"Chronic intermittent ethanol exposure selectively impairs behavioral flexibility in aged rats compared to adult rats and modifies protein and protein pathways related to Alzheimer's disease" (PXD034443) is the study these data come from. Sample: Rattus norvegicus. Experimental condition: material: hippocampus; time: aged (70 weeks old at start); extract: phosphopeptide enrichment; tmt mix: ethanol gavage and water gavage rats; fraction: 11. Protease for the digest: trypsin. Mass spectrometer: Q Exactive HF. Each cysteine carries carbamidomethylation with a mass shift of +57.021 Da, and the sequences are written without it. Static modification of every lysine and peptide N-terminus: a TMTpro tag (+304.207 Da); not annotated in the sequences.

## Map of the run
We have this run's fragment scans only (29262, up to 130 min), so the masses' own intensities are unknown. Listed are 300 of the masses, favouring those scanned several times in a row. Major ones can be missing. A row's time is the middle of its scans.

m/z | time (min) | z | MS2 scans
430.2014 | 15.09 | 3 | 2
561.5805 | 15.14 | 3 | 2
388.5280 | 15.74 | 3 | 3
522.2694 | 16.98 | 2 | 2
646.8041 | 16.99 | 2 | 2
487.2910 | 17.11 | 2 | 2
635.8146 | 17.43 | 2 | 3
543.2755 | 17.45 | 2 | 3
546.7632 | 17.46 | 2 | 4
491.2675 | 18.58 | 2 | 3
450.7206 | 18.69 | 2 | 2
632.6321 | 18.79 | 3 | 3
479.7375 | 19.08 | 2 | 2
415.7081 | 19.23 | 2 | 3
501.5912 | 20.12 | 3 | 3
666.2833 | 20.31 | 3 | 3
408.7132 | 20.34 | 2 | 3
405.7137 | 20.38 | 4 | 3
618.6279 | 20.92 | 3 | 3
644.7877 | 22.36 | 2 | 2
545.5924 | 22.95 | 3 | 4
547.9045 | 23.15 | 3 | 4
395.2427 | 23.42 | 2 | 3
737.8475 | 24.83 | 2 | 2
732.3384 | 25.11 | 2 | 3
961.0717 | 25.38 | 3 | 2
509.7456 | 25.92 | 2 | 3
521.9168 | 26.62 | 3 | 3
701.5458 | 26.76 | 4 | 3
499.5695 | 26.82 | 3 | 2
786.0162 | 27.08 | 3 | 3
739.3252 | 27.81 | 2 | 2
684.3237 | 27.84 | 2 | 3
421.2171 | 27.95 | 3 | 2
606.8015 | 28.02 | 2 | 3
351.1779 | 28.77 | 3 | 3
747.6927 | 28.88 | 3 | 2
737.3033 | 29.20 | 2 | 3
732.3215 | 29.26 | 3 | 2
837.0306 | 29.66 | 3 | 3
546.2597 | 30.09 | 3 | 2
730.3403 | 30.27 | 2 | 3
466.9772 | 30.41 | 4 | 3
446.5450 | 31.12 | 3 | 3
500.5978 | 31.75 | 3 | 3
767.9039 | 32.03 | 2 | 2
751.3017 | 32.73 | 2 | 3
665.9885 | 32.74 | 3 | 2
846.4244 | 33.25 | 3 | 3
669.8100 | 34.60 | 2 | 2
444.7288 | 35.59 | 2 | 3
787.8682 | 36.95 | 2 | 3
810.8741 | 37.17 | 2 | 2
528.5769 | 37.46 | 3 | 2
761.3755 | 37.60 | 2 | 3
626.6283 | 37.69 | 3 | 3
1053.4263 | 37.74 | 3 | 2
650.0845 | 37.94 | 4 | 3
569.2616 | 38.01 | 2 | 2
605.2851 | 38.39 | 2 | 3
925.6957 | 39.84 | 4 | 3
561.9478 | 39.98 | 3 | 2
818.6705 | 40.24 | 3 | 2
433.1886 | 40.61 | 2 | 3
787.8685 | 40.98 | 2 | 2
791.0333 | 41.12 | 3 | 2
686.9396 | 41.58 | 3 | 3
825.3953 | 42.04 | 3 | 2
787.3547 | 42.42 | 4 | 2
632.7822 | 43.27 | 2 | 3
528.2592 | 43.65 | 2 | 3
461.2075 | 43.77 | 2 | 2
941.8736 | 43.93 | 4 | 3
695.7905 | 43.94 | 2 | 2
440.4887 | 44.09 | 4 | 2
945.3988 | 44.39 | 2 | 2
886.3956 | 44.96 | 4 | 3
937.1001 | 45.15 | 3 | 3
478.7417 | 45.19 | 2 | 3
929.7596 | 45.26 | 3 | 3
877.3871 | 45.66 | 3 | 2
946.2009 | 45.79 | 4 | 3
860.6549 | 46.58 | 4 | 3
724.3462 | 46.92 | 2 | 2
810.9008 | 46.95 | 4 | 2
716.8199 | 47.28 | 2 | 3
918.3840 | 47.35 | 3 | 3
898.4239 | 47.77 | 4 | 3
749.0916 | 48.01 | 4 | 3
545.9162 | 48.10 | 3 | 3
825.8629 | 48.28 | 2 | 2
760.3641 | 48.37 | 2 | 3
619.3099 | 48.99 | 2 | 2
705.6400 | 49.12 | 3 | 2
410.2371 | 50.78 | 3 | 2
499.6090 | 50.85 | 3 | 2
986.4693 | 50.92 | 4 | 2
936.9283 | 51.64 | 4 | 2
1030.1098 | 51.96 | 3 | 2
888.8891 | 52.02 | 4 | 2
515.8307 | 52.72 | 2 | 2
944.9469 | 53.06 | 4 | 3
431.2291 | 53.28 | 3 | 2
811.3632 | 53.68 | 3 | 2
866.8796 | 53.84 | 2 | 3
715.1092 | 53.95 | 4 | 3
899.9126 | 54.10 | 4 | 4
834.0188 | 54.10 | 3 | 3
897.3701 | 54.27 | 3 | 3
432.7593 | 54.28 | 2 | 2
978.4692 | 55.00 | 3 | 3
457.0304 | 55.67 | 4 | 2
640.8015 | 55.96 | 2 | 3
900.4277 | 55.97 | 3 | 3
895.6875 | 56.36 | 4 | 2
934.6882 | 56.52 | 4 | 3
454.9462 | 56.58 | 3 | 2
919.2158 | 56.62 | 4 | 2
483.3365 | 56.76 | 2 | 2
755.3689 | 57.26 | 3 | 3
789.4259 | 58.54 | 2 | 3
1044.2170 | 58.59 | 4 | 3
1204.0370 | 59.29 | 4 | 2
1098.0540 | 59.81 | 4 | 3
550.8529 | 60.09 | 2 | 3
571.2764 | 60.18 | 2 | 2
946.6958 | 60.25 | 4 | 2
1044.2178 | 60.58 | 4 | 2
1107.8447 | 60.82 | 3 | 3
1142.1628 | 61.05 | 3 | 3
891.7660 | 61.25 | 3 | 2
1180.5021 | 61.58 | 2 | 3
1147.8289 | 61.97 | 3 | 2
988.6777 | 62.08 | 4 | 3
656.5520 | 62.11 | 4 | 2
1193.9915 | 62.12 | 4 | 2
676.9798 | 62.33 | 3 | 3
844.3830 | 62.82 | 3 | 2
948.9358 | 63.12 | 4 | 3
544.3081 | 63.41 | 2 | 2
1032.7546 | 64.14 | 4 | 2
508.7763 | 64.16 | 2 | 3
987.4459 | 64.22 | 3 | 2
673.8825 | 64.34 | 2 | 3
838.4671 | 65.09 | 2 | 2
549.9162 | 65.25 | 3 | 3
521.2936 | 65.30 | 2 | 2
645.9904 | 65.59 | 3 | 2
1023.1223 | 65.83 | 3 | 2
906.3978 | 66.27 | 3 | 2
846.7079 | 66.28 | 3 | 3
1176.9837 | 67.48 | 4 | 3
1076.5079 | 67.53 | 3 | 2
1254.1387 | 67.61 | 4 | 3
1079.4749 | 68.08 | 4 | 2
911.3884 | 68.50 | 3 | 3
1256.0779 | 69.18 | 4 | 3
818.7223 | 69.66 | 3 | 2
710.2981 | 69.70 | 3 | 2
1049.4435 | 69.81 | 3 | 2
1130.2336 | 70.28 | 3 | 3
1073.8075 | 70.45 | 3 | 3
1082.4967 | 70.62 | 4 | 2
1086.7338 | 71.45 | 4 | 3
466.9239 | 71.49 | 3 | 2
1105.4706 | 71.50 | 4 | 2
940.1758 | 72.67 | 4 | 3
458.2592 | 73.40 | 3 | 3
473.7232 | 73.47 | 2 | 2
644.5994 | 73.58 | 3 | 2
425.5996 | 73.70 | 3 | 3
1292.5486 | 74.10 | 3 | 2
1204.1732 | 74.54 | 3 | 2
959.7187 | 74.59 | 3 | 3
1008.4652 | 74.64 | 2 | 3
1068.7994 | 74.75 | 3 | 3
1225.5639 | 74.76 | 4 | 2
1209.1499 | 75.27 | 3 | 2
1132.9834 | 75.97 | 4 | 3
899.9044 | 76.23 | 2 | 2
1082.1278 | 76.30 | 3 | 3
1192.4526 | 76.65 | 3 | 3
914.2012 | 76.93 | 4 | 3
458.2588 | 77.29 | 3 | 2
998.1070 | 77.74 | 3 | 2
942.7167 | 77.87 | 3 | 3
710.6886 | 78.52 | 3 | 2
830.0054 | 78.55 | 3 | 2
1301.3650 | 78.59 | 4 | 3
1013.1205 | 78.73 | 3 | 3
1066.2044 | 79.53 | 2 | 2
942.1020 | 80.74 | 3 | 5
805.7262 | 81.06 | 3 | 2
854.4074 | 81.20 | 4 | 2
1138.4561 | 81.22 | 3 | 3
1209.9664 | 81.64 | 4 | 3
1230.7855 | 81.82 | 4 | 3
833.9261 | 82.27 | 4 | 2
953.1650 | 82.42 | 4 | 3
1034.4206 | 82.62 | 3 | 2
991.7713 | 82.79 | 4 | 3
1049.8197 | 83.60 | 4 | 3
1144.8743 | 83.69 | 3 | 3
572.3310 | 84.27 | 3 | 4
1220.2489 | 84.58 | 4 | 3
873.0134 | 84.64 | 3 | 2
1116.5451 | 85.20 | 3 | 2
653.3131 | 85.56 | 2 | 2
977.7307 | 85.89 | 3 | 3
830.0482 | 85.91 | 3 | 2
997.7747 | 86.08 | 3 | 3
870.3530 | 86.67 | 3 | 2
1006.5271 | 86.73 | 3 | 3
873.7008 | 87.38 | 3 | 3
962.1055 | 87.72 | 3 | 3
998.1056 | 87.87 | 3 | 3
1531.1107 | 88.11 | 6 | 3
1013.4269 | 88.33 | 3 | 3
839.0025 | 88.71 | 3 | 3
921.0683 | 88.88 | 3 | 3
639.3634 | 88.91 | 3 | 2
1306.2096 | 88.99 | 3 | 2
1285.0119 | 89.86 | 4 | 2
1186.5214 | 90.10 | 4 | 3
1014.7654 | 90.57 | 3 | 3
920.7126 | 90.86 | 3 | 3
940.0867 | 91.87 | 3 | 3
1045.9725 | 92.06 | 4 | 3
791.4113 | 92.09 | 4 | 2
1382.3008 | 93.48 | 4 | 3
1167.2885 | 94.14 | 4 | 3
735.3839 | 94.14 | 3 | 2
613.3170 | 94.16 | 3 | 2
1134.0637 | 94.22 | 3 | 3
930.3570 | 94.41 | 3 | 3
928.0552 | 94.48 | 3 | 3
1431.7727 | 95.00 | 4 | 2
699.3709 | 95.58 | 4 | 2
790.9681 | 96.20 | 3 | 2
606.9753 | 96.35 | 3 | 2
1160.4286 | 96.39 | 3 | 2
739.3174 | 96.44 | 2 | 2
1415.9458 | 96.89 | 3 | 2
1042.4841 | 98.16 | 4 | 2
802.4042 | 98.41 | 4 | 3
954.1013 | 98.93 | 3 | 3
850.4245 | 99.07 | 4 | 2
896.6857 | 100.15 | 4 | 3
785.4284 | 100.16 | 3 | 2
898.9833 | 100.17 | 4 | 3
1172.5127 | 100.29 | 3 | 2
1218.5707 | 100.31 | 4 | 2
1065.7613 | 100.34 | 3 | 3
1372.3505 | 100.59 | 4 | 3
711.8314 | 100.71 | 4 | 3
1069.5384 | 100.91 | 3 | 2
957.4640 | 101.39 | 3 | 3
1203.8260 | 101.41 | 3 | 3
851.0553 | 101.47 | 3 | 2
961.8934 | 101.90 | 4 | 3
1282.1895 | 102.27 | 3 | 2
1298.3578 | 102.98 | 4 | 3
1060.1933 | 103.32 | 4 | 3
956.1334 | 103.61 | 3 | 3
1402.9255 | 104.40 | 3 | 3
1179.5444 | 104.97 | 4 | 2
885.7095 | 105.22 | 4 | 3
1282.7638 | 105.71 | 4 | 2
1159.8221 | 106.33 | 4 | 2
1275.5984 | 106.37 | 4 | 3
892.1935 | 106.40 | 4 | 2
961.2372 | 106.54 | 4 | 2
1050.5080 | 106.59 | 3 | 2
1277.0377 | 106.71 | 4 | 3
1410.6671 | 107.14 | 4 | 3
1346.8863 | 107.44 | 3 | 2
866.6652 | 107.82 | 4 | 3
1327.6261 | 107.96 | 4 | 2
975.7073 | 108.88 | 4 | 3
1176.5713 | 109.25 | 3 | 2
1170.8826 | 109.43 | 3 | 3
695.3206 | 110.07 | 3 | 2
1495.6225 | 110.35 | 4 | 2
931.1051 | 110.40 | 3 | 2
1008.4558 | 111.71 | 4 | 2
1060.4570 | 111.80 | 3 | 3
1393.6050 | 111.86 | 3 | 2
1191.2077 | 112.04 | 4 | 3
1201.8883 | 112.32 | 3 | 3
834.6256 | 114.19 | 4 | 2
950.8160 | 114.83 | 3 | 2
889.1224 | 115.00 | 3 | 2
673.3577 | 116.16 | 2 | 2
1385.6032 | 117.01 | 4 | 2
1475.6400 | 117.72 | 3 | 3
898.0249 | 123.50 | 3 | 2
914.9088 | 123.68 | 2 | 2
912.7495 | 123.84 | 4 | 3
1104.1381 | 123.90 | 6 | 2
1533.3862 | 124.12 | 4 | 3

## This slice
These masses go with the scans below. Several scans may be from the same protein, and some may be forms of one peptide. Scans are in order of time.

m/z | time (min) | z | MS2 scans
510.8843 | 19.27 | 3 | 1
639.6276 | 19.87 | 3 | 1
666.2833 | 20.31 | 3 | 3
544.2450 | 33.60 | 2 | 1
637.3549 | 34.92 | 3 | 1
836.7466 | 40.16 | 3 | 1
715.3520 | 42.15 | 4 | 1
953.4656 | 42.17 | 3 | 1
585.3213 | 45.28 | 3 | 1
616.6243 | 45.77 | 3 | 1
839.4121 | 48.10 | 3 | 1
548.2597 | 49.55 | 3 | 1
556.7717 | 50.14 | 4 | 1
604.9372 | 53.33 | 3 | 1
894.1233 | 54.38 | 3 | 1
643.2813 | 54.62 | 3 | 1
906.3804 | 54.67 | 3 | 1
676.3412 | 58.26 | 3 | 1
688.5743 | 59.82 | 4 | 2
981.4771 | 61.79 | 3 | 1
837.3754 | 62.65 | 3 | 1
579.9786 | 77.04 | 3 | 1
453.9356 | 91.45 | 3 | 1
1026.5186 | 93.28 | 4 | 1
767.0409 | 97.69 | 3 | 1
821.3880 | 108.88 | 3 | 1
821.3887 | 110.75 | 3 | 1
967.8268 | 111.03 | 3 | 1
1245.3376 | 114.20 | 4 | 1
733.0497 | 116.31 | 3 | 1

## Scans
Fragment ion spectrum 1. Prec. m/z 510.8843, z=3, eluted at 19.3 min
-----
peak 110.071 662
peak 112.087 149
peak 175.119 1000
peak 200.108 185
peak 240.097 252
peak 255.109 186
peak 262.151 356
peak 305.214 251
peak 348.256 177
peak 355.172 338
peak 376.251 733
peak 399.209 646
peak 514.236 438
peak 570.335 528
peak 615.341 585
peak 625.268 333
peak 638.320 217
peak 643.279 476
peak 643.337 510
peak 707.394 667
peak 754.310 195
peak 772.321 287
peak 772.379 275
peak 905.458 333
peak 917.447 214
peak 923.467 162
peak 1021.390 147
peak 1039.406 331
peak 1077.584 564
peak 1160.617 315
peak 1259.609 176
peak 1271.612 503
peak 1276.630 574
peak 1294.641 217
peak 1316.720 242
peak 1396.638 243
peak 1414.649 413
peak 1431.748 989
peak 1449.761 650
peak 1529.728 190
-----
First choice: AS[+79.9663]SEEEDHSR
Match probability: 60%
Not ruled out: ASS[+79.9663]EEEDHSR - 40%
Annotated peaks, assuming the first:
110.07 H immonium
112.09 R-NH3 immonium
175.12 y(1)+
200.11 y(3)++
262.15 y(2)+
305.21 tag ion
348.26 a(1)+
376.25 b(1)+
399.21 y(3)+
514.24 y(4)+
625.27 y(5)-H2O+
643.28 y(5)+
754.31 y(6)-H2O+
772.32 y(6)+

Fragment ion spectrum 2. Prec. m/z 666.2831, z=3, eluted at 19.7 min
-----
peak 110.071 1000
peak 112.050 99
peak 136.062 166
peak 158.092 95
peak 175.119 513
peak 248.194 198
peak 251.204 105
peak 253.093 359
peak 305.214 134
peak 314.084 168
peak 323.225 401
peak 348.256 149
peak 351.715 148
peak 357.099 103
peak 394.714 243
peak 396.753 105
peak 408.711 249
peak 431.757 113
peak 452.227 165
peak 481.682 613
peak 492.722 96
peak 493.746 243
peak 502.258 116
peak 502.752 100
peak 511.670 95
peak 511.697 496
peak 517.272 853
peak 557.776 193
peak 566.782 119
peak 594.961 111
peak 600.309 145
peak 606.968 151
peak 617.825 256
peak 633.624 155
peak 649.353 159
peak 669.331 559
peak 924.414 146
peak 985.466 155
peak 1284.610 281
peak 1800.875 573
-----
First choice: HDTSASTQS[+79.9663]T[+79.9663]PASSR
Match probability: 50%
Not ruled out: HDTSAST[+79.9663]QST[+79.9663]PASSR - 40%
Annotated peaks, assuming the first:
110.07 H immonium
158.09 y(1)-NH3+
175.12 y(1)+
305.21 tag ion
408.71 b(5)++
452.23 b(6)++
493.75 b(7)-H2O++
502.75 b(7)++
517.27 y(5)+
557.78 b(8)-H2O++
566.78 b(8)++
600.31 y(6)-H3PO4+
633.62 p-H3PO4+++

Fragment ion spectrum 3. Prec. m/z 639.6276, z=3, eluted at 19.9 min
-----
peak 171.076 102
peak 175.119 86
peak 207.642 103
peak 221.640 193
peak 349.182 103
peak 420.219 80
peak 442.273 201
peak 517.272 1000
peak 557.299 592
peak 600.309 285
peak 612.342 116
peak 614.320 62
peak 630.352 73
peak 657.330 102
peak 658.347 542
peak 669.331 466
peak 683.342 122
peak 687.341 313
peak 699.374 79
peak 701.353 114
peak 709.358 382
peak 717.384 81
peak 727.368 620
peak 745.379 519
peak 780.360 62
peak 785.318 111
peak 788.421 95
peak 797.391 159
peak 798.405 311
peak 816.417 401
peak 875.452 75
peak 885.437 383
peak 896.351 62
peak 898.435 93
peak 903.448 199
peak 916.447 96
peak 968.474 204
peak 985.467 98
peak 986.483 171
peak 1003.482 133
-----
First choice: HDTSASTQST[+79.9663]PASSR
Match probability: 95%
Annotated peaks:
175.12 y(1)+
221.64 b(1)++
349.18 y(3)+
420.22 y(4)+
442.27 b(1)+
517.27 y(5)+
557.30 b(2)+
600.31 y(6)-H3PO4+
630.35 a(3)+
658.35 b(3)+
687.34 y(7)-H3PO4+
717.38 a(4)+
727.37 b(4)-H2O+
745.38 b(4)+
785.32 y(7)+
788.42 a(5)+
798.41 b(5)-H2O+
816.42 b(5)+
875.45 a(6)+
885.44 b(6)-H2O+
896.35 y(8)-NH3+
903.45 b(6)+
916.45 y(9)-H3PO4+
986.48 b(7)-H2O+
1003.48 y(10)-H3PO4+

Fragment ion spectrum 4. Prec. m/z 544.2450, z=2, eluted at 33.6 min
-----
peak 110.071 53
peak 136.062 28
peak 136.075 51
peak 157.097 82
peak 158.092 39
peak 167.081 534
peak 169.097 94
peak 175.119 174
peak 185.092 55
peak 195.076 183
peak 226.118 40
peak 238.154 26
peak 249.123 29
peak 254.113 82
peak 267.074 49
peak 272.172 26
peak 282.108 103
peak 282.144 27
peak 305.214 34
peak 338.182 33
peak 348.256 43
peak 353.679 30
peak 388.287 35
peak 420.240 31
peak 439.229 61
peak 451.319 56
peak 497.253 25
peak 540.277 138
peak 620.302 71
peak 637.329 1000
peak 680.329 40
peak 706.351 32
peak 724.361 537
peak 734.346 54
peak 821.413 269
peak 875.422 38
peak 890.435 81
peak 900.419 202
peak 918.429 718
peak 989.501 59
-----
First choice: no reliable match

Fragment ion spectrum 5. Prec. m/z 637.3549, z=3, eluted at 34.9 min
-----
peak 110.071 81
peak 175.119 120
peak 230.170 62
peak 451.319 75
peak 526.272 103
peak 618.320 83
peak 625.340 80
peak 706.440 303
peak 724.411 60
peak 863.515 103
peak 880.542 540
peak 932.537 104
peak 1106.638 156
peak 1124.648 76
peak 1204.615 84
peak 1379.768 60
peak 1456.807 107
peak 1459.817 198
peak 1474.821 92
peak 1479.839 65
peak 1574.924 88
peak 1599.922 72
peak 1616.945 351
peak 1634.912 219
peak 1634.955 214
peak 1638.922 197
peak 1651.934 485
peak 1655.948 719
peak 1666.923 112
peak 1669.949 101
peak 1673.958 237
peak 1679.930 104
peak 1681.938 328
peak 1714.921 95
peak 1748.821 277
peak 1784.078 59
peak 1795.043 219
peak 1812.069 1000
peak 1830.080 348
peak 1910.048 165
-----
First choice: RRPPS[+79.9663]PEPSAK
Match probability: 90%
Annotated peaks:
451.32 y(1)+
706.44 y(4)+
880.54 b(5)-H3PO4+
932.54 y(6)+
1106.64 b(7)-H3PO4+
1204.62 b(7)+
1910.05 p+

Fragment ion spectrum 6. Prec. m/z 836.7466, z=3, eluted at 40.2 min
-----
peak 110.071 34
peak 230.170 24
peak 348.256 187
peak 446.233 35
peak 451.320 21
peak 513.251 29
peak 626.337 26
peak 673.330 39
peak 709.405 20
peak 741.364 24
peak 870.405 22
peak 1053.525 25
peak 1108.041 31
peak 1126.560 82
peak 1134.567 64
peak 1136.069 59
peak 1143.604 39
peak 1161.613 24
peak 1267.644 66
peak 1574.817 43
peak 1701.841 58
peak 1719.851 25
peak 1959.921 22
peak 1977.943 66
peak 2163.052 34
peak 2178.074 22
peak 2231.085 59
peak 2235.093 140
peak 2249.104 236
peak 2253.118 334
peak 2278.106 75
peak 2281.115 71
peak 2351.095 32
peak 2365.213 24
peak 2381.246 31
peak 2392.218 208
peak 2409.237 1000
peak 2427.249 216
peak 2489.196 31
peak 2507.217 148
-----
First choice: QRS[+79.9663]IQEDTERGDEEK
Match probability: 85%
Annotated peaks:
451.32 y(1)+
709.41 y(3)+
1126.56 b(6)+
1143.60 b(7)-H3PO4+
1267.64 y(8)+
1701.84 b(12)-H3PO4+
1959.92 b(14)-H3PO4+
1977.94 y(14)-H3PO4+

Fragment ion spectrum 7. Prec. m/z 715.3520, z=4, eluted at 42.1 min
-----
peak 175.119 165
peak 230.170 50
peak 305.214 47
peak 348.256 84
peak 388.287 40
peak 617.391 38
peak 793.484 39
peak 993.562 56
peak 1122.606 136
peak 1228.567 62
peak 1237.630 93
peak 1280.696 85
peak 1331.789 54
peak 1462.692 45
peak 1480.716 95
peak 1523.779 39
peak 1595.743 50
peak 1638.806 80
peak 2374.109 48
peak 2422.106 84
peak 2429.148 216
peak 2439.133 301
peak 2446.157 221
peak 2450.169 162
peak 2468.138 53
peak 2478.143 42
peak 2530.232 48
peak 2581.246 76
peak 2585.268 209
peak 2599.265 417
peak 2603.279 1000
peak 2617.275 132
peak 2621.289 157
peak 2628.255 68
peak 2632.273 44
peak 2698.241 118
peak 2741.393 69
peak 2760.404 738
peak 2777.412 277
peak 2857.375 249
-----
First choice: KETES[+79.9663]DQDDEAEKADR
Match probability: 60%
Not ruled out: KET[+79.9663]ESDQDDEAEKADR - 30%
Annotated peaks, assuming the first:
175.12 y(1)+
305.21 tag ion
793.48 y(4)+
993.56 y(6)+
1122.61 y(7)+
1237.63 y(8)+
1280.70 b(6)-H3PO4+
1480.72 y(10)+
1523.78 b(8)-H3PO4+
1595.74 y(11)+
1638.81 b(9)-H3PO4+

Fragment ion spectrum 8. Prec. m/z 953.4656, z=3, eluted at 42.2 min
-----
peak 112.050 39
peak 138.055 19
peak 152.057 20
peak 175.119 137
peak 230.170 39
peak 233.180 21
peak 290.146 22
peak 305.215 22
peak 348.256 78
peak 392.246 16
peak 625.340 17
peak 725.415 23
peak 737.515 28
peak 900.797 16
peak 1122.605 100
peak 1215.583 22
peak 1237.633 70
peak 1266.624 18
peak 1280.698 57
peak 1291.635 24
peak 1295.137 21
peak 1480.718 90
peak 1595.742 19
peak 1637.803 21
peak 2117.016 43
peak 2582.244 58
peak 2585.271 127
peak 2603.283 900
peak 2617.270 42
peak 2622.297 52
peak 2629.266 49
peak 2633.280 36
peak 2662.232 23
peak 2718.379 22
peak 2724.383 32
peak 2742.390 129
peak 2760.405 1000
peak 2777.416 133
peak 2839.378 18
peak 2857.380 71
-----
First choice: KETES[+79.9663]DQDDEAEKADR
Match probability: 55%
Not ruled out: KET[+79.9663]ESDQDDEAEKADR - 35%
Annotated peaks, assuming the first:
175.12 y(1)+
290.15 y(2)+
305.22 tag ion
737.52 b(1)+
1122.61 y(7)+
1237.63 y(8)+
1280.70 b(6)-H3PO4+
1480.72 y(10)+
1595.74 y(11)+

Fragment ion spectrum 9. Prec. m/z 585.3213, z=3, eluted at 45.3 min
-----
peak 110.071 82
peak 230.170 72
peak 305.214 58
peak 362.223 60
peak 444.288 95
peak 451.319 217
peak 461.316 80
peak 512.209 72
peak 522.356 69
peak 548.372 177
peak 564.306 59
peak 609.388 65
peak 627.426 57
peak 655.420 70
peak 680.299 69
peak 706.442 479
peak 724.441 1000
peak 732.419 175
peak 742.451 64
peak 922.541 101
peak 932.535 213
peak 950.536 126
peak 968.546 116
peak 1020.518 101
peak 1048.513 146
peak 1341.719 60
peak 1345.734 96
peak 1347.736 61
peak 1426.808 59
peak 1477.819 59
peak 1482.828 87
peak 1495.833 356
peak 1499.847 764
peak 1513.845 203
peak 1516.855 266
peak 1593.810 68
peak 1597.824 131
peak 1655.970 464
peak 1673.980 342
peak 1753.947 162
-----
Compared with scan 5, this peptide measures about 156.10 Da lighter. Shared peaks include that scan's y(1)+, y(4)+ and y(6)+. Shifted by that mass: that scan's b(7)+ to 1048.51 (b(6)+ here).
First choice: RPPS[+79.9663]PEPSAK
Match probability: 99%
Annotated peaks:
305.21 tag ion
451.32 y(1)+
461.32 b(1)+
522.36 y(2)+
609.39 y(3)+
627.43 a(3)+
655.42 b(3)+
706.44 y(4)+
724.44 b(4)-H3PO4+
932.54 y(6)+
950.54 b(6)-H3PO4+
1020.52 a(6)+
1048.51 b(6)+
1753.95 p+

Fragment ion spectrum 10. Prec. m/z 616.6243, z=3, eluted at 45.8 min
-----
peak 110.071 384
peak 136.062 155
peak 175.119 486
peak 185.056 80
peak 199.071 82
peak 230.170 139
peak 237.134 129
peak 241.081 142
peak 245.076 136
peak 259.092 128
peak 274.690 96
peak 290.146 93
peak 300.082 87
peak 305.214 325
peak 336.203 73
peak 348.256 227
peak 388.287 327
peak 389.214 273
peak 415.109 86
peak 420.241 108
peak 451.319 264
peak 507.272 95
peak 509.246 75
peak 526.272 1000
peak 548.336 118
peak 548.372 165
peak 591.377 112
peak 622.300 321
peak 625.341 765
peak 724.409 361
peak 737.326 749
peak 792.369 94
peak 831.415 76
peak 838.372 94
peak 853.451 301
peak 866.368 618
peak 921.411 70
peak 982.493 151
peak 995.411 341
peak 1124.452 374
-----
First choice: DSDDEEEVVHVDR
Match probability: 99%
Annotated peaks:
110.07 H immonium
175.12 y(1)+
237.13 internal VH
241.08 internal EE-H2O
245.08 internal DE
259.09 internal EE
290.15 y(2)+
305.21 tag ion
336.20 internal VVH
389.21 y(3)+
420.24 b(1)+
507.27 b(2)+
509.25 y(4)-NH3+
526.27 y(4)+
622.30 b(3)+
625.34 y(5)+
724.41 y(6)+
737.33 b(4)+
838.37 a(5)+
853.45 y(7)+
866.37 b(5)+
982.49 y(8)+
995.41 b(6)+
1124.45 b(7)+

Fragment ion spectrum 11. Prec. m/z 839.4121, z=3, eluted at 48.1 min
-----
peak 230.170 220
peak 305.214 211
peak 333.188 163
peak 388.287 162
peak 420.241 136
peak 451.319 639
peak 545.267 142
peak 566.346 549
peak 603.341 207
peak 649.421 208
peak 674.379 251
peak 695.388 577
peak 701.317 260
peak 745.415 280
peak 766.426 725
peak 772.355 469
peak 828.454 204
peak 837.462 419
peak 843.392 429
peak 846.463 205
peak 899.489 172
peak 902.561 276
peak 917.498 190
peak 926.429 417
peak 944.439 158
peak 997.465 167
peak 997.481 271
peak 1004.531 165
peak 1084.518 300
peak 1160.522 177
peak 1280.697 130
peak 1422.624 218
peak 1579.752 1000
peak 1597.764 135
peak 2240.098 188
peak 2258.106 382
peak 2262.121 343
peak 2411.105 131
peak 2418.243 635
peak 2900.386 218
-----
First choice: KETES[+79.9663]DQDDEAEK
Match probability: 50%
Not ruled out: KET[+79.9663]ESDQDDEAEK - 10%
Annotated peaks, assuming the first:
305.21 tag ion
451.32 y(1)+
1280.70 b(6)-H3PO4+

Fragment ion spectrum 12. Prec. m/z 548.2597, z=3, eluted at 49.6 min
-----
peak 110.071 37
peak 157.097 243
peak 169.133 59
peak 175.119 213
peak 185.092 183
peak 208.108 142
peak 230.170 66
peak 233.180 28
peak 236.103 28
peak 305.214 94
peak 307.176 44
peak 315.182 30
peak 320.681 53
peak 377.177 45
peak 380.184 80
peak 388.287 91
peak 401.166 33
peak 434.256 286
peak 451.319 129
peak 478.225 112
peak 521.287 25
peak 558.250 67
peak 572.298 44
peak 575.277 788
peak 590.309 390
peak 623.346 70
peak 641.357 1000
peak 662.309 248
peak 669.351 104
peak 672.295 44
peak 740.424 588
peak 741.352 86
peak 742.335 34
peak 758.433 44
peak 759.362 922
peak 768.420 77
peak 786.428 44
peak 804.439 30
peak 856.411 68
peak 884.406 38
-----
First choice: ESS[+79.9663]PVPSPTSDR
Match probability: 98%
Annotated peaks:
157.10 internal PS-CO
175.12 y(1)+
185.09 internal PS
305.21 tag ion
377.18 y(3)+
380.18 y(7)++
401.17 internal PTSD
434.26 b(1)+
478.23 y(4)+
521.29 b(2)+
558.25 y(5)-NH3+
575.28 y(5)+
590.31 b(3)-H3PO4+
662.31 y(6)+
741.35 y(7)-H2O+
742.34 y(7)-NH3+
759.36 y(7)+
786.43 b(5)-H3PO4+
856.41 a(5)+
884.41 b(5)+

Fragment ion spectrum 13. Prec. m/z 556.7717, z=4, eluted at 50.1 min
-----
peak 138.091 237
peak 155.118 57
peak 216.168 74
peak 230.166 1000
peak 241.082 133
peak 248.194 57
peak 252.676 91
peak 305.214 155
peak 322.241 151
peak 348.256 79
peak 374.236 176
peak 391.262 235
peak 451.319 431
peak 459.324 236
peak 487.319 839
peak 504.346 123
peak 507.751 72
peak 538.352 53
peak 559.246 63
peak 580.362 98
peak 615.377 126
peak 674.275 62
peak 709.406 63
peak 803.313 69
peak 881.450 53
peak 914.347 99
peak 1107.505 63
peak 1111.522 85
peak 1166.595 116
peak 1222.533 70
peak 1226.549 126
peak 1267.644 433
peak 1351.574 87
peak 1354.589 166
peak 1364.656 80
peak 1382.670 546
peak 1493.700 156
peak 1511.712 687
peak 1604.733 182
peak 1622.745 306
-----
Compared with scan 6, the neutral mass is about 284.16 Da lighter. The peaks in common include scan 6's y(1)+, y(3)+ and y(8)+.
First choice: S[+79.9663]IQEDTERGDEEK
Match probability: 99%
Annotated peaks:
305.21 tag ion
451.32 y(1)+
487.32 b(2)-H3PO4+
580.36 y(2)+
615.38 b(3)-H3PO4+
709.41 y(3)+
881.45 y(5)+
1166.60 y(7)+
1267.64 y(8)+
1364.66 y(9)-H2O+
1382.67 y(9)+
1493.70 y(10)-H2O+
1511.71 y(10)+
1622.75 y(11)-NH3+

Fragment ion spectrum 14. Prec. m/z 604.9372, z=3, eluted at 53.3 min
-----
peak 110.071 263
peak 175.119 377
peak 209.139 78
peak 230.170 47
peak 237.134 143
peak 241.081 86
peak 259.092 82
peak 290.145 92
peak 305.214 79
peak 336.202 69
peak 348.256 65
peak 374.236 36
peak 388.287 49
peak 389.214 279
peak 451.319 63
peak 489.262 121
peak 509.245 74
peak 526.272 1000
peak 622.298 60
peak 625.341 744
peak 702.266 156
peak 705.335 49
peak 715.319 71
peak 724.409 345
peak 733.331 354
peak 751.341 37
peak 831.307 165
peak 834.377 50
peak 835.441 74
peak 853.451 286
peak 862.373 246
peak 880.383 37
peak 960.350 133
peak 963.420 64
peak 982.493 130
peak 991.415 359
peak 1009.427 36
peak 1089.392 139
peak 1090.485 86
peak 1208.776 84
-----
Against scan 10, this peptide measures about 35.06 Da lighter. Recurring here: that scan's y(1)+, y(2)+, y(3)+, y(4)+, y(5)+, y(6)+, y(7)+ and y(8)+. Shifted by that mass: that scan's b(4)+ to 702.27 (b(3)+ here), b(5)+ to 831.31 (b(4)+ here), b(6)+ to 960.35 (b(5)+ here), b(7)+ to 1089.39 (b(6)+ here).
First choice: S[+79.9663]DDEEEVVHVDR
Match probability: 99%
Annotated peaks:
110.07 H immonium
175.12 y(1)+
209.14 internal VH-CO
237.13 internal VH
241.08 internal EE-H2O
259.09 internal EE
290.15 y(2)+
305.21 tag ion
336.20 internal VVH
389.21 y(3)+
489.26 b(2)-H3PO4+
509.25 y(4)-NH3+
526.27 y(4)+
625.34 y(5)+
702.27 b(3)+
724.41 y(6)+
733.33 b(4)-H3PO4+
831.31 b(4)+
835.44 y(7)-H2O+
853.45 y(7)+
862.37 b(5)-H3PO4+
960.35 b(5)+
982.49 y(8)+
991.42 b(6)-H3PO4+
1089.39 b(6)+
1090.49 b(7)-H3PO4+

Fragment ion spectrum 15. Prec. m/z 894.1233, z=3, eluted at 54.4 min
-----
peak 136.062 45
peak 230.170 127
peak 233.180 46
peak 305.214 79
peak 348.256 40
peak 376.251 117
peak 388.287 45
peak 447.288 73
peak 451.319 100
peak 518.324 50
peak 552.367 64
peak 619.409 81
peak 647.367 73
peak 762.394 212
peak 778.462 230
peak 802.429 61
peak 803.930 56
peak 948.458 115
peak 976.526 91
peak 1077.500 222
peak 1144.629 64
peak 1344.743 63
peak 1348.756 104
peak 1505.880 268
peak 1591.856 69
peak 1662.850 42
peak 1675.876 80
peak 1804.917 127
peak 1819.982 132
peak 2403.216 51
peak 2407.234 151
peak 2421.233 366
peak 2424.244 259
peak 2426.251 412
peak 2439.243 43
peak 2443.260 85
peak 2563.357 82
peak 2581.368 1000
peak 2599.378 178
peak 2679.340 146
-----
First choice: AAAEDGEEPKS[+79.9663]EPETK
Match probability: 99%
Annotated peaks:
305.21 tag ion
348.26 a(1)+
376.25 b(1)+
447.29 b(2)+
451.32 y(1)+
518.32 b(3)+
552.37 y(2)+
647.37 b(4)+
762.39 b(5)+
778.46 y(4)+
802.43 y(8)++
803.93 b(10)++
948.46 b(7)+
976.53 y(6)-H3PO4+
1077.50 b(8)+
1505.88 y(8)-H3PO4+
1675.88 b(11)-H3PO4+
1804.92 b(12)-H3PO4+

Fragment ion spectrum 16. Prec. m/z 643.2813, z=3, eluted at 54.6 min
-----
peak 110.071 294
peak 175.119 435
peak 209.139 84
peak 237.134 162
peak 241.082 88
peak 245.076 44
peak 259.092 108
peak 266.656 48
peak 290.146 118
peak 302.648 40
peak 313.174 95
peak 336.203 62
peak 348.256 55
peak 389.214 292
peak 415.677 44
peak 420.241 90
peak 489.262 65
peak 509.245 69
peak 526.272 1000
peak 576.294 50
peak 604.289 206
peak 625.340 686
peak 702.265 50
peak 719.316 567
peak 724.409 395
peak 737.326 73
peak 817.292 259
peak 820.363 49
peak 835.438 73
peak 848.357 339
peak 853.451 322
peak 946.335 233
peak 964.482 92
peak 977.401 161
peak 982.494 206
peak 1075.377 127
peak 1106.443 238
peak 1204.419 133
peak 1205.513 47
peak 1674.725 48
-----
Compared with scan 10, the neutral mass is about 79.97 Da heavier. Recurring here: that scan's y(1)+, y(2)+, y(3)+, y(4)+, y(5)+, y(6)+, y(7)+ and y(8)+. Moved by the same mass: that scan's b(3)+ to 702.27, b(4)+ to 817.29, b(5)+ to 946.34, b(6)+ to 1075.38, b(7)+ to 1204.42.
First choice: DS[+79.9663]DDEEEVVHVDR
Match probability: 99%
Annotated peaks:
110.07 H immonium
175.12 y(1)+
209.14 internal VH-CO
237.13 internal VH
241.08 internal EE-H2O
245.08 internal DE
259.09 internal EE
290.15 y(2)+
313.17 y(5)++
336.20 internal VVH
389.21 y(3)+
420.24 b(1)+
489.26 b(2)-H3PO4+
509.25 y(4)-NH3+
526.27 y(4)+
604.29 b(3)-H3PO4+
625.34 y(5)+
702.27 b(3)+
719.32 b(4)-H3PO4+
724.41 y(6)+
817.29 b(4)+
835.44 y(7)-H2O+
848.36 b(5)-H3PO4+
853.45 y(7)+
946.34 b(5)+
964.48 y(8)-H2O+
977.40 b(6)-H3PO4+
982.49 y(8)+
1075.38 b(6)+
1106.44 b(7)-H3PO4+
1204.42 b(7)+
1205.51 b(8)-H3PO4+

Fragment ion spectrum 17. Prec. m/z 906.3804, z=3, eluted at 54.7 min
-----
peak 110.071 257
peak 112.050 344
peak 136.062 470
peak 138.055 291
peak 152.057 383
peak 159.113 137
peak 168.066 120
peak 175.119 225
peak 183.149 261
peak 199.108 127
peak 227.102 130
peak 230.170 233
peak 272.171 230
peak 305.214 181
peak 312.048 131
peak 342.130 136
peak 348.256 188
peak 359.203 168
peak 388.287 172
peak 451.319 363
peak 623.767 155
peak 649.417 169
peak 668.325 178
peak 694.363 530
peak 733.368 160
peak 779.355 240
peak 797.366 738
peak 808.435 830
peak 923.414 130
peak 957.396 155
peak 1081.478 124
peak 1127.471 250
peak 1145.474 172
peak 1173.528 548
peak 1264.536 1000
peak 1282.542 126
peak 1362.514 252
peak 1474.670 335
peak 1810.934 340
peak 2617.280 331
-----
First choice: DM[+15.9949]TECSTPLPEDCS[+79.9663]PTHSPR
Match probability: 99%
Annotated peaks:
110.07 H immonium
175.12 y(1)+
199.11 internal TP
227.10 internal PE
272.17 y(2)+
305.21 tag ion
342.13 internal PED
359.20 y(3)+
668.33 b(3)+
694.36 y(6)+
733.37 b(4)-CH4SO+
779.36 b(4)-H2O+
797.37 b(4)+
923.41 y(8)-H3PO4+
957.40 b(5)+
1081.48 b(7)-CH4SO+
1127.47 b(7)-H2O+
1145.47 b(7)+
1264.54 y(11)-H3PO4+
1362.51 y(11)+
1474.67 y(13)-H3PO4+

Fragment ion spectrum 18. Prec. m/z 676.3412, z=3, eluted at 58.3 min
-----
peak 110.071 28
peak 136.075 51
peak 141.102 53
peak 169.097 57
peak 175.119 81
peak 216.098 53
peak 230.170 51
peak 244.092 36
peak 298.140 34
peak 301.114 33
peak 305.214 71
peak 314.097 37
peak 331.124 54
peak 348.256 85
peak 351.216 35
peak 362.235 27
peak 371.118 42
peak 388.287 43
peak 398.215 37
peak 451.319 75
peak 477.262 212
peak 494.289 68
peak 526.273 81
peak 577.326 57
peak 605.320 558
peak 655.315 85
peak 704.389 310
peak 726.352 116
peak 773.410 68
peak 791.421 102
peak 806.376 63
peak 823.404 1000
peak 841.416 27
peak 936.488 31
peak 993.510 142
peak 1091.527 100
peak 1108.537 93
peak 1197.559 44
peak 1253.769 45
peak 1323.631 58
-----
First choice: GDQVSQN[-17.0265]GLPAEQGSPR
Match probability: 70%
Annotated peaks:
141.10 internal PA-CO
169.10 internal PA
175.12 y(1)+
216.10 internal SQ
244.09 internal DQ
298.14 internal PAE
305.21 tag ion
362.24 b(1)+
398.22 y(4)-H2O+
477.26 b(2)+
526.27 y(5)-H2O+
577.33 a(3)+
605.32 b(3)+
655.32 y(6)-H2O+
704.39 b(4)+
726.35 y(7)-H2O+
773.41 b(5)-H2O+
791.42 b(5)+
823.40 y(8)-H2O+
841.42 y(8)+
936.49 y(9)-H2O+
993.51 y(10)-H2O+
1108.54 y(11)+
1323.63 y(13)+

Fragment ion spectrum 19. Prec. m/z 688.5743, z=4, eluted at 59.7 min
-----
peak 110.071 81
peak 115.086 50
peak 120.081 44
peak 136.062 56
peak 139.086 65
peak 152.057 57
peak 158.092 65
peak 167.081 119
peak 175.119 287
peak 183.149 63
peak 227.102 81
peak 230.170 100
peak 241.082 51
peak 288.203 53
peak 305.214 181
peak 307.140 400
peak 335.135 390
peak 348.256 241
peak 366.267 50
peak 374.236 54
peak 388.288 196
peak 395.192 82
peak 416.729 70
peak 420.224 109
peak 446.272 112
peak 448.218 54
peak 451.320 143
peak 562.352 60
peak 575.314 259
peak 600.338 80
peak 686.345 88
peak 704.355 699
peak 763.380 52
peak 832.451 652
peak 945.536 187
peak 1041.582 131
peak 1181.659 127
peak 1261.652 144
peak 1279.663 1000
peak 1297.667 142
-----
First choice: EEAES[+79.9663]TLQSFRQDVDN[+0.9840]ASLAR
Match probability: 20%
Not ruled out: EEAES[+79.9663]TLQSFRQ[+0.9840]DVDNASLAR - 10%; EEAES[+79.9663]TLQ[+0.9840]SFRQDVDNASLAR - 10%
Annotated peaks, assuming the first:
120.08 F immonium
158.09 y(1)-NH3+
175.12 y(1)+
305.21 tag ion
446.27 y(4)+
763.38 b(4)+

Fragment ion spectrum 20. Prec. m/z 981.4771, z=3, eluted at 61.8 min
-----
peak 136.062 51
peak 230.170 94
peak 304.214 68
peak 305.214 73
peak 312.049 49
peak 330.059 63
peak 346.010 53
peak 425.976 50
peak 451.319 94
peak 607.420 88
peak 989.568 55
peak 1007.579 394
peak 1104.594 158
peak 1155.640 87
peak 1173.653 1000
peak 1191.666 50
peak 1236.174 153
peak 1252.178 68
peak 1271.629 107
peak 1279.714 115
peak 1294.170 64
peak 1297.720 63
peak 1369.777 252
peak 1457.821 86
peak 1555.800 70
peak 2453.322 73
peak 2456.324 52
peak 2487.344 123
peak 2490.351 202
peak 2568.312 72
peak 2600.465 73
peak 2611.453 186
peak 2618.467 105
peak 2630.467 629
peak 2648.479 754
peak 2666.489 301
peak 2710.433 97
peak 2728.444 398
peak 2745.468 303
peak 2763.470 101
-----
First choice: TS[+79.9663]SKESS[+79.9663]PVPS[+79.9663]PTSDRK
Match probability: 25%
Not ruled out: TSS[+79.9663]KESS[+79.9663]PVPS[+79.9663]PTSDRK - 20%; TSSKES[+79.9663]S[+79.9663]PVPS[+79.9663]PTSDRK - 15%; T[+79.9663]SSKESS[+79.9663]PVPS[+79.9663]PTSDRK - 5%
Annotated peaks, assuming the first:
304.21 y(2)++
305.21 tag ion
451.32 y(1)+
607.42 y(2)+
989.57 y(6)-H2O+
1007.58 y(6)+
1173.65 y(8)-H3PO4+
1271.63 y(8)+
1369.78 y(10)-H3PO4+

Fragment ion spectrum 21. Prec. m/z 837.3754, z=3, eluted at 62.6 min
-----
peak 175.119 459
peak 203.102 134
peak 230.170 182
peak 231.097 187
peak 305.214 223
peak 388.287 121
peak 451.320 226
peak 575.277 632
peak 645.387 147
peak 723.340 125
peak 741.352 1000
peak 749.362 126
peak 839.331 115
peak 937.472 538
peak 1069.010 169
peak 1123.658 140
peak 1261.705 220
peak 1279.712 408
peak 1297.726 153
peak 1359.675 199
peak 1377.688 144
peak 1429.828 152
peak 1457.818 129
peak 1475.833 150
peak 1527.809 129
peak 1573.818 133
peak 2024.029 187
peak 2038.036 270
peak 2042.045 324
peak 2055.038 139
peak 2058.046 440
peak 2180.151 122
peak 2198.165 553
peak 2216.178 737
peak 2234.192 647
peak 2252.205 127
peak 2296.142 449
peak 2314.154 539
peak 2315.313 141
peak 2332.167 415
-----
First choice: TS[+79.9663]SKESS[+79.9663]PVPS[+79.9663]PTSDR
Match probability: 30%
Not ruled out: TSS[+79.9663]KESS[+79.9663]PVPS[+79.9663]PTSDR - 15%; T[+79.9663]SSKESS[+79.9663]PVPS[+79.9663]PTSDR - 15%; TSSKES[+79.9663]S[+79.9663]PVPS[+79.9663]PTSDR - 10%
Annotated peaks, assuming the first:
175.12 y(1)+
305.21 tag ion
575.28 y(5)+
741.35 y(7)-H3PO4+
839.33 y(7)+
937.47 y(9)-H3PO4+
1123.66 b(5)-H3PO4+
1377.69 b(7)-H3PO4+
1573.82 b(9)-H3PO4+

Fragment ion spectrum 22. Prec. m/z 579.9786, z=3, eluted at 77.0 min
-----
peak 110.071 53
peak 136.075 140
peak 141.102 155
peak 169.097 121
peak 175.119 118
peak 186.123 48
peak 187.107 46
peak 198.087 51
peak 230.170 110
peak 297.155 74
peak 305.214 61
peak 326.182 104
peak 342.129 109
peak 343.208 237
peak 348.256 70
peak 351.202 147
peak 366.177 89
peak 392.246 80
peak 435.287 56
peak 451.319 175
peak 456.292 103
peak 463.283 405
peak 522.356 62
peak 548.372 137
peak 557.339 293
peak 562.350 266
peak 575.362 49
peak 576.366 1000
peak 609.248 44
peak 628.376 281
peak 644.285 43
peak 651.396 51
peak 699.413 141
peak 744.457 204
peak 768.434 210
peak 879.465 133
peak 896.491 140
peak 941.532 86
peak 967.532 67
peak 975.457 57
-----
First choice: SALPAQS[+79.9663]AATLPAR
Match probability: 99%
Annotated peaks:
141.10 internal PA-CO
169.10 internal PA
175.12 y(1)+
297.16 internal PAQ
305.21 tag ion
326.18 y(3)-NH3+
343.21 y(3)+
392.25 b(1)+
435.29 a(2)+
456.29 y(4)+
463.28 b(2)+
548.37 a(3)+
557.34 y(5)+
576.37 b(3)+
628.38 y(6)+
699.41 y(7)+
744.46 b(5)+
768.43 y(8)-H3PO4+
896.49 y(9)-H3PO4+
941.53 b(7)-H3PO4+
967.53 y(10)-H3PO4+

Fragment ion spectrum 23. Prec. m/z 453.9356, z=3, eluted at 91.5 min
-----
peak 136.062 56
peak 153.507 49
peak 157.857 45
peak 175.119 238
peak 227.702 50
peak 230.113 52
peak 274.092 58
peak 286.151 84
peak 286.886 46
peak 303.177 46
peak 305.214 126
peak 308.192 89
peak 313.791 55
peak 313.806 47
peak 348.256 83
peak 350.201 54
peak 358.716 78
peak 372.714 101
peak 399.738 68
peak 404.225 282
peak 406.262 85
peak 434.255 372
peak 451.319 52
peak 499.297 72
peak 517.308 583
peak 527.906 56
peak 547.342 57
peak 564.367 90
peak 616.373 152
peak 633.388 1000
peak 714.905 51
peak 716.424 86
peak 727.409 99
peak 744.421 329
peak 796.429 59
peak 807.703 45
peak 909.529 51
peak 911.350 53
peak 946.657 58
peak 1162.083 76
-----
First choice: YYLVLTQR
Match probability: 90%
Annotated peaks:
175.12 y(1)+
286.15 y(2)-NH3+
303.18 y(2)+
305.21 tag ion
404.23 y(3)+
499.30 y(4)-H2O+
517.31 y(4)+
616.37 y(5)+
716.42 a(3)+
744.42 b(3)+

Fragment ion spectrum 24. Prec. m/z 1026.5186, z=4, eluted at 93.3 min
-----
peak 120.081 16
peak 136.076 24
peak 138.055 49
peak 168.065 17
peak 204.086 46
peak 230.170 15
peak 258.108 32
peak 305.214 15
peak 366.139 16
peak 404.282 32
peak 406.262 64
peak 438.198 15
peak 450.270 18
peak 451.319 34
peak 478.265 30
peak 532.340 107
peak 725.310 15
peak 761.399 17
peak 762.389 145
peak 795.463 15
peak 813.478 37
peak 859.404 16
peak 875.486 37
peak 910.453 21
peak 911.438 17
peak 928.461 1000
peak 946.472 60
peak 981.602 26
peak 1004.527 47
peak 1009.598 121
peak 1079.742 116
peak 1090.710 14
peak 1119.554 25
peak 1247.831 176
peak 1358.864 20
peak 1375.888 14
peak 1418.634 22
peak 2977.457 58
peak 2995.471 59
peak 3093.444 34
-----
First choice: VQPPSPVPPGADASESSDDESMY[+79.9663]QPAPVKK
Match probability: 20%
Not ruled out: VQPPSPVPPGADAS[+79.9663]ESSDDESMYQPAPVKK - 20%; VQPPSPVPPGADASES[+79.9663]SDDESMYQPAPVKK - 20%; VQPPSPVPPGADASESS[+79.9663]DDESMYQPAPVKK - 15%
Annotated peaks, assuming the first:
136.08 Y immonium
258.11 internal ADA
305.21 tag ion
404.28 b(1)+
438.20 internal PPGAD
451.32 y(1)+
478.27 internal PPSPV
532.34 b(2)+
795.46 b(5)-H2O+
813.48 b(5)+
875.49 y(9)++
981.60 a(7)+
1009.60 b(7)+
1079.74 y(4)+
1247.83 y(6)+
1358.86 y(7)-NH3+
1375.89 y(7)+

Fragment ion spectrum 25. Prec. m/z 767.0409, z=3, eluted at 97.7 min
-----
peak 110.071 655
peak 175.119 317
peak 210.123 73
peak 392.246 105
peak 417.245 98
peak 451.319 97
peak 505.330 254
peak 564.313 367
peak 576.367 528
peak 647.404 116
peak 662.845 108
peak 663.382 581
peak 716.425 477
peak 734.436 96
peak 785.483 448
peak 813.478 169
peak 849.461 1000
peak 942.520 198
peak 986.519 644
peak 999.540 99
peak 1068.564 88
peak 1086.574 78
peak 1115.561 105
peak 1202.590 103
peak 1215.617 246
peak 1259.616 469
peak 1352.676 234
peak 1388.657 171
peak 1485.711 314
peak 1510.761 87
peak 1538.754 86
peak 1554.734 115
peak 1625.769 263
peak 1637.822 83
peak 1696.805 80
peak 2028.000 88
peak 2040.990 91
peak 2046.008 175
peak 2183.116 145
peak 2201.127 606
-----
First choice: SLAAS[+79.9663]PEGSEHWVFIER
Match probability: 99%
Annotated peaks:
110.07 H immonium
175.12 y(1)+
392.25 b(1)+
417.25 y(3)+
505.33 b(2)+
564.31 y(4)+
576.37 b(3)+
647.40 b(4)+
663.38 y(5)+
716.43 b(5)-H3PO4+
813.48 b(6)-H3PO4+
849.46 y(6)+
942.52 b(7)-H3PO4+
986.52 y(7)+
999.54 b(8)-H3PO4+
1086.57 b(9)-H3PO4+
1115.56 y(8)+
1202.59 y(9)+
1215.62 b(10)-H3PO4+
1259.62 y(10)+
1352.68 b(11)-H3PO4+
1388.66 y(11)+
1485.71 y(12)+
1538.75 b(12)-H3PO4+
1554.73 y(13)-H3PO4+
1625.77 y(14)-H3PO4+
1637.82 b(13)-H3PO4+
1696.81 y(15)-H3PO4+

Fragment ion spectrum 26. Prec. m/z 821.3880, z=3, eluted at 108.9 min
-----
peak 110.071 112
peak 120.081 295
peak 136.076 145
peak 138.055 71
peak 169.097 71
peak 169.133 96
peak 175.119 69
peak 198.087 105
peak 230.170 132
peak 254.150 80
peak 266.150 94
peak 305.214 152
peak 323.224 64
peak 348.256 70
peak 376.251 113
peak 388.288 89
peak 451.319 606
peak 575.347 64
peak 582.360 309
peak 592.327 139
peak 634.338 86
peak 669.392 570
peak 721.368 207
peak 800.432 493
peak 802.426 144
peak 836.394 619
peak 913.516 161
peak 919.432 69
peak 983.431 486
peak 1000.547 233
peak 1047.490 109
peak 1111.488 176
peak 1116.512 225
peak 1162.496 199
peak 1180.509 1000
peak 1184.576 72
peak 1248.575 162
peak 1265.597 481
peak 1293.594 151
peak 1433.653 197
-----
First choice: ATDEDM[+15.9949]QS[+79.9663]LASLMSMK
Match probability: 98%
Annotated peaks:
305.21 tag ion
348.26 a(1)+
376.25 b(1)+
451.32 y(1)+
582.36 y(2)+
592.33 b(3)+
669.39 y(3)+
721.37 b(4)+
800.43 y(4)+
836.39 b(5)+
913.52 y(5)+
919.43 b(6)-CH4SO+
983.43 b(6)+
1000.55 y(6)+
1047.49 b(7)-CH4SO+
1111.49 b(7)+
1180.51 b(8)-H3PO4+
1293.59 b(9)-H3PO4+

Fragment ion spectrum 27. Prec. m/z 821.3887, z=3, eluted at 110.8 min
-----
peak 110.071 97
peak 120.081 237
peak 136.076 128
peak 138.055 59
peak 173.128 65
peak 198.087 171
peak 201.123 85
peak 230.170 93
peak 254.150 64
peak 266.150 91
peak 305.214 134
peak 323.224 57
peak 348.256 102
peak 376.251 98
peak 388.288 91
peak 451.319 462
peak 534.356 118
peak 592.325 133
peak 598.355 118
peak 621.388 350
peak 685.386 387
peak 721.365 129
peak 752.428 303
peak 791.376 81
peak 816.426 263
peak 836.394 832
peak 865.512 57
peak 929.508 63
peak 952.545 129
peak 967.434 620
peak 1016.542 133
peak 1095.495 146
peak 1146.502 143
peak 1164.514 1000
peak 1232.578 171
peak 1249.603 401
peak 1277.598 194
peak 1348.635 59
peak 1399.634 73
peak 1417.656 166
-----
The same precursor as scan 26, but 2 min later. A modification may sit on another residue here, which would move the fragments between the two sites. The peaks in common include that scan's b(1)+, b(3)+, b(4)+, b(5)+ and y(1)+.
First choice: ATDEDMQS[+79.9663]LASLMSM[+15.9949]K
Match probability: 99%
Annotated peaks:
173.13 internal SL-CO
201.12 internal SL
305.21 tag ion
348.26 a(1)+
376.25 b(1)+
451.32 y(1)+
534.36 y(2)-CH4SO+
592.33 b(3)+
598.36 y(2)+
621.39 y(3)-CH4SO+
685.39 y(3)+
721.37 b(4)+
752.43 y(4)-CH4SO+
816.43 y(4)+
836.39 b(5)+
865.51 y(5)-CH4SO+
929.51 y(5)+
952.55 y(6)-CH4SO+
967.43 b(6)+
1016.54 y(6)+
1095.50 b(7)+
1164.51 b(8)-H3PO4+
1277.60 b(9)-H3PO4+
1348.64 b(10)-H3PO4+

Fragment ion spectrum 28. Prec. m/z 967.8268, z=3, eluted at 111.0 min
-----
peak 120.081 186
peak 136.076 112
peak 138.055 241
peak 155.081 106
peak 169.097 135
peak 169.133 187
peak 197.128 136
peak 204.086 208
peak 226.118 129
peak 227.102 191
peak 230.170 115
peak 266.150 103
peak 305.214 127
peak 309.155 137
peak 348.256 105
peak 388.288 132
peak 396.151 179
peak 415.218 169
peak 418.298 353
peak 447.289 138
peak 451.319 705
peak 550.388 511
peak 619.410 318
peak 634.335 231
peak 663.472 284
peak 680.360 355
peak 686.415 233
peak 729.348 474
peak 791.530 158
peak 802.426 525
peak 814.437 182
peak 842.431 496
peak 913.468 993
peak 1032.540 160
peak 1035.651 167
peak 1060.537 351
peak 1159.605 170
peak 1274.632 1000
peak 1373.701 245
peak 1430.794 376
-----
First choice: DHGDLAFVDVPNDS[+79.9663]PFQIVK
Match probability: 99%
Annotated peaks:
120.08 F immonium
169.13 internal VP-CO
197.13 internal VP
305.21 tag ion
451.32 y(1)+
550.39 y(2)+
663.47 y(3)+
729.35 b(4)+
791.53 y(4)+
814.44 a(5)+
842.43 b(5)+
913.47 b(6)+
1032.54 a(7)+
1035.65 y(6)+
1060.54 b(7)+
1159.61 b(8)+
1274.63 b(9)+
1373.70 b(10)+
1430.79 y(10)-H3PO4+

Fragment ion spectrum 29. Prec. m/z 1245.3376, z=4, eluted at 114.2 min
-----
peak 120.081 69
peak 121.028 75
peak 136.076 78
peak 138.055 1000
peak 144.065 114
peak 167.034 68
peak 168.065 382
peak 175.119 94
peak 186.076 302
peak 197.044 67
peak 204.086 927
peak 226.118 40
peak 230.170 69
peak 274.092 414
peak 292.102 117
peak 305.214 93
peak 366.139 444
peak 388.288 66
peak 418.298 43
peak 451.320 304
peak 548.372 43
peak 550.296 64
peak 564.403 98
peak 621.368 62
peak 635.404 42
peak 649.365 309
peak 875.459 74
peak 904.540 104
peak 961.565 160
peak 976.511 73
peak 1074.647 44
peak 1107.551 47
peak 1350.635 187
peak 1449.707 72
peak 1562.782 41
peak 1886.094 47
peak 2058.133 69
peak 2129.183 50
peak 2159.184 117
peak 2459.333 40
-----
First choice: MNVPETMNEVLDMS[+79.9663]DDEGEDAITGDTDKYLGPQDLK
Match probability: 85%
Not ruled out: MNVPETMNEVLDMSDDEGEDAIT[+79.9663]GDTDKYLGPQDLK - 5%
Annotated peaks, assuming the first:
136.08 Y immonium
305.21 tag ion
451.32 y(1)+
550.30 b(2)+
564.40 y(2)+
621.37 a(3)+
649.37 b(3)+
875.46 b(5)+
904.54 y(5)+
961.57 y(6)+
976.51 b(6)+
1074.65 y(7)+
1107.55 b(7)+
1350.64 b(9)+
1449.71 b(10)+
1562.78 b(11)+
1886.09 y(11)+
2058.13 y(13)+
2159.18 y(14)+

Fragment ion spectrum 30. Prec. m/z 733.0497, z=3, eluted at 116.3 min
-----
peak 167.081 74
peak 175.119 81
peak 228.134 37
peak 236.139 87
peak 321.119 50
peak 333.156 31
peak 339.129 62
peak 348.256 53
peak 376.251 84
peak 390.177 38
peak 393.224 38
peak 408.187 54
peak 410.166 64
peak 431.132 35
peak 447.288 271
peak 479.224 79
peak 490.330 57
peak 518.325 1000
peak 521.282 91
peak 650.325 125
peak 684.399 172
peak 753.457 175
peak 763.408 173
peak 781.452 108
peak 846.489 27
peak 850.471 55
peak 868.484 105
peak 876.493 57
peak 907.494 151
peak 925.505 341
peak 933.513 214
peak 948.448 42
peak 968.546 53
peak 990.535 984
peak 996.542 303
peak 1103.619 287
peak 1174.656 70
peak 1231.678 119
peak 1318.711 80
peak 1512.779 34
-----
First choice: AAAPS[+79.9663]PSGAIGGLLEQFAR
Match probability: 99%
Annotated peaks:
175.12 y(1)+
228.13 internal IGG
348.26 a(1)+
376.25 b(1)+
393.22 y(3)+
447.29 b(2)+
490.33 a(3)+
518.33 b(3)+
521.28 y(4)+
650.33 y(5)+
684.40 b(5)-H3PO4+
763.41 y(6)+
781.45 b(6)-H3PO4+
868.48 b(7)-H3PO4+
876.49 y(7)+
925.51 b(8)-H3PO4+
933.51 y(8)+
948.45 b(7)-H2O+
990.54 y(9)+
996.54 b(9)-H3PO4+
1103.62 y(10)+
1174.66 y(11)+
1231.68 y(12)+
1318.71 y(13)+

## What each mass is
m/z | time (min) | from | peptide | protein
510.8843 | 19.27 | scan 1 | AS[+79.9663]SEEEDHSR (site uncertain) | Ank3
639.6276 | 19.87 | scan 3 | HDTSASTQST[+79.9663]PASSR | Sptbn1
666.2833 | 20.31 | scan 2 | HDTSASTQS[+79.9663]T[+79.9663]PASSR (site uncertain) | Sptbn1
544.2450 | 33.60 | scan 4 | not assigned | -
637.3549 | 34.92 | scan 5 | RRPPS[+79.9663]PEPSAK | Sptbn1
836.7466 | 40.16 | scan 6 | QRS[+79.9663]IQEDTERGDEEK | Ehbp1
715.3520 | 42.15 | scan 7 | KETES[+79.9663]DQDDEAEKADR (site uncertain) | Ank3
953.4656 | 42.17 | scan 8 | KETES[+79.9663]DQDDEAEKADR (site uncertain) | Ank3
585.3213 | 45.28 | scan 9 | RPPS[+79.9663]PEPSAK | Sptbn1
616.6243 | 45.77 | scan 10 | DSDDEEEVVHVDR | Stx1b
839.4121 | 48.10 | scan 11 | KETES[+79.9663]DQDDEAEK (uncertain) | Ank3, if the peptide is right
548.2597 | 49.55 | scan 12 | ESS[+79.9663]PVPSPTSDR | Sptbn1
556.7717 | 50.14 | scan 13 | S[+79.9663]IQEDTERGDEEK | Ehbp1
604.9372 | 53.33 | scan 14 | S[+79.9663]DDEEEVVHVDR | Stx1b
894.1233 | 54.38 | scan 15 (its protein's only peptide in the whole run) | AAAEDGEEPKS[+79.9663]EPETK | Apex1 (rests on one peptide)
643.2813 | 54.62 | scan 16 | DS[+79.9663]DDEEEVVHVDR | Stx1b
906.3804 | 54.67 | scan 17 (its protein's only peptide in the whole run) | DM[+15.9949]TECSTPLPEDCS[+79.9663]PTHSPR | Akap13 (rests on one peptide)
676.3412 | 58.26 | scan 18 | GDQVSQN[-17.0265]GLPAEQGSPR (uncertain) | Sptbn1, if the peptide is right
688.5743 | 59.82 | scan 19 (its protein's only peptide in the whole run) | EEAES[+79.9663]TLQSFRQDVDN[+0.9840]ASLAR (only a guess) | Vim, if the peptide is right (rests on one peptide)
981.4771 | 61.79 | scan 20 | TS[+79.9663]SKESS[+79.9663]PVPS[+79.9663]PTSDRK (only a guess) | Sptbn1, if the peptide is right
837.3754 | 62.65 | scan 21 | TS[+79.9663]SKESS[+79.9663]PVPS[+79.9663]PTSDR (only a guess) | Sptbn1, if the peptide is right
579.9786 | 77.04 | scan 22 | SALPAQS[+79.9663]AATLPAR | Sptbn1
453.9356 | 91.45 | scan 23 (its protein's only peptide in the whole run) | YYLVLTQR | Drc1 (rests on one peptide)
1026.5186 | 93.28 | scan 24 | VQPPSPVPPGADASESSDDESMY[+79.9663]QPAPVKK (only a guess) | Ank3, if the peptide is right
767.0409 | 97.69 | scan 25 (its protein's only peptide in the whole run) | SLAAS[+79.9663]PEGSEHWVFIER | Epb41l1 (or a close relative) (rests on one peptide)
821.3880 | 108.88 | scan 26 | ATDEDM[+15.9949]QS[+79.9663]LASLMSMK | Ehbp1
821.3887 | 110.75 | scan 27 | ATDEDMQS[+79.9663]LASLMSM[+15.9949]K | Ehbp1
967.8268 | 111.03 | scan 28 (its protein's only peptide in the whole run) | DHGDLAFVDVPNDS[+79.9663]PFQIVK | Arg1 (rests on one peptide)
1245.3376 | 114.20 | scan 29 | MNVPETMNEVLDMS[+79.9663]DDEGEDAITGDTDKYLGPQDLK (site uncertain) | Ank3
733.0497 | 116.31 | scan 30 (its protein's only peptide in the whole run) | AAAPS[+79.9663]PSGAIGGLLEQFAR | Mtmr14 (rests on one peptide)

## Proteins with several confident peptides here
- Scans 1, 7, 8 and 29: 3 peptides of Ankyrin 3 (Ank3, A0ABK0M8U1). These scans cover residues 817-852, 1402-1417 and 2176-2185 of its 4292 residues. Scans 11 and 24 may belong here too.
- Scans 2, 3, 5, 9, 12 and 22: 5 peptides of Spectrin beta chain (Sptbn1, A6JQC5). These scans cover residues 2098-2108, 2162-2173, 2177-2190 and 2310-2324 of its 2363 residues. Scans 18, 20 and 21 may belong here too.
- Scans 6, 13, 26 and 27: 3 peptides of EH domain binding protein 1 (Ehbp1, F1LVX2). These scans cover residues 164-179 and 1032-1046 of its 1227 residues.
- Scans 10, 14 and 16: 2 peptides of Syntaxin-1B (Stx1b, P61265). These scans cover residues 13-25 of its 288 residues.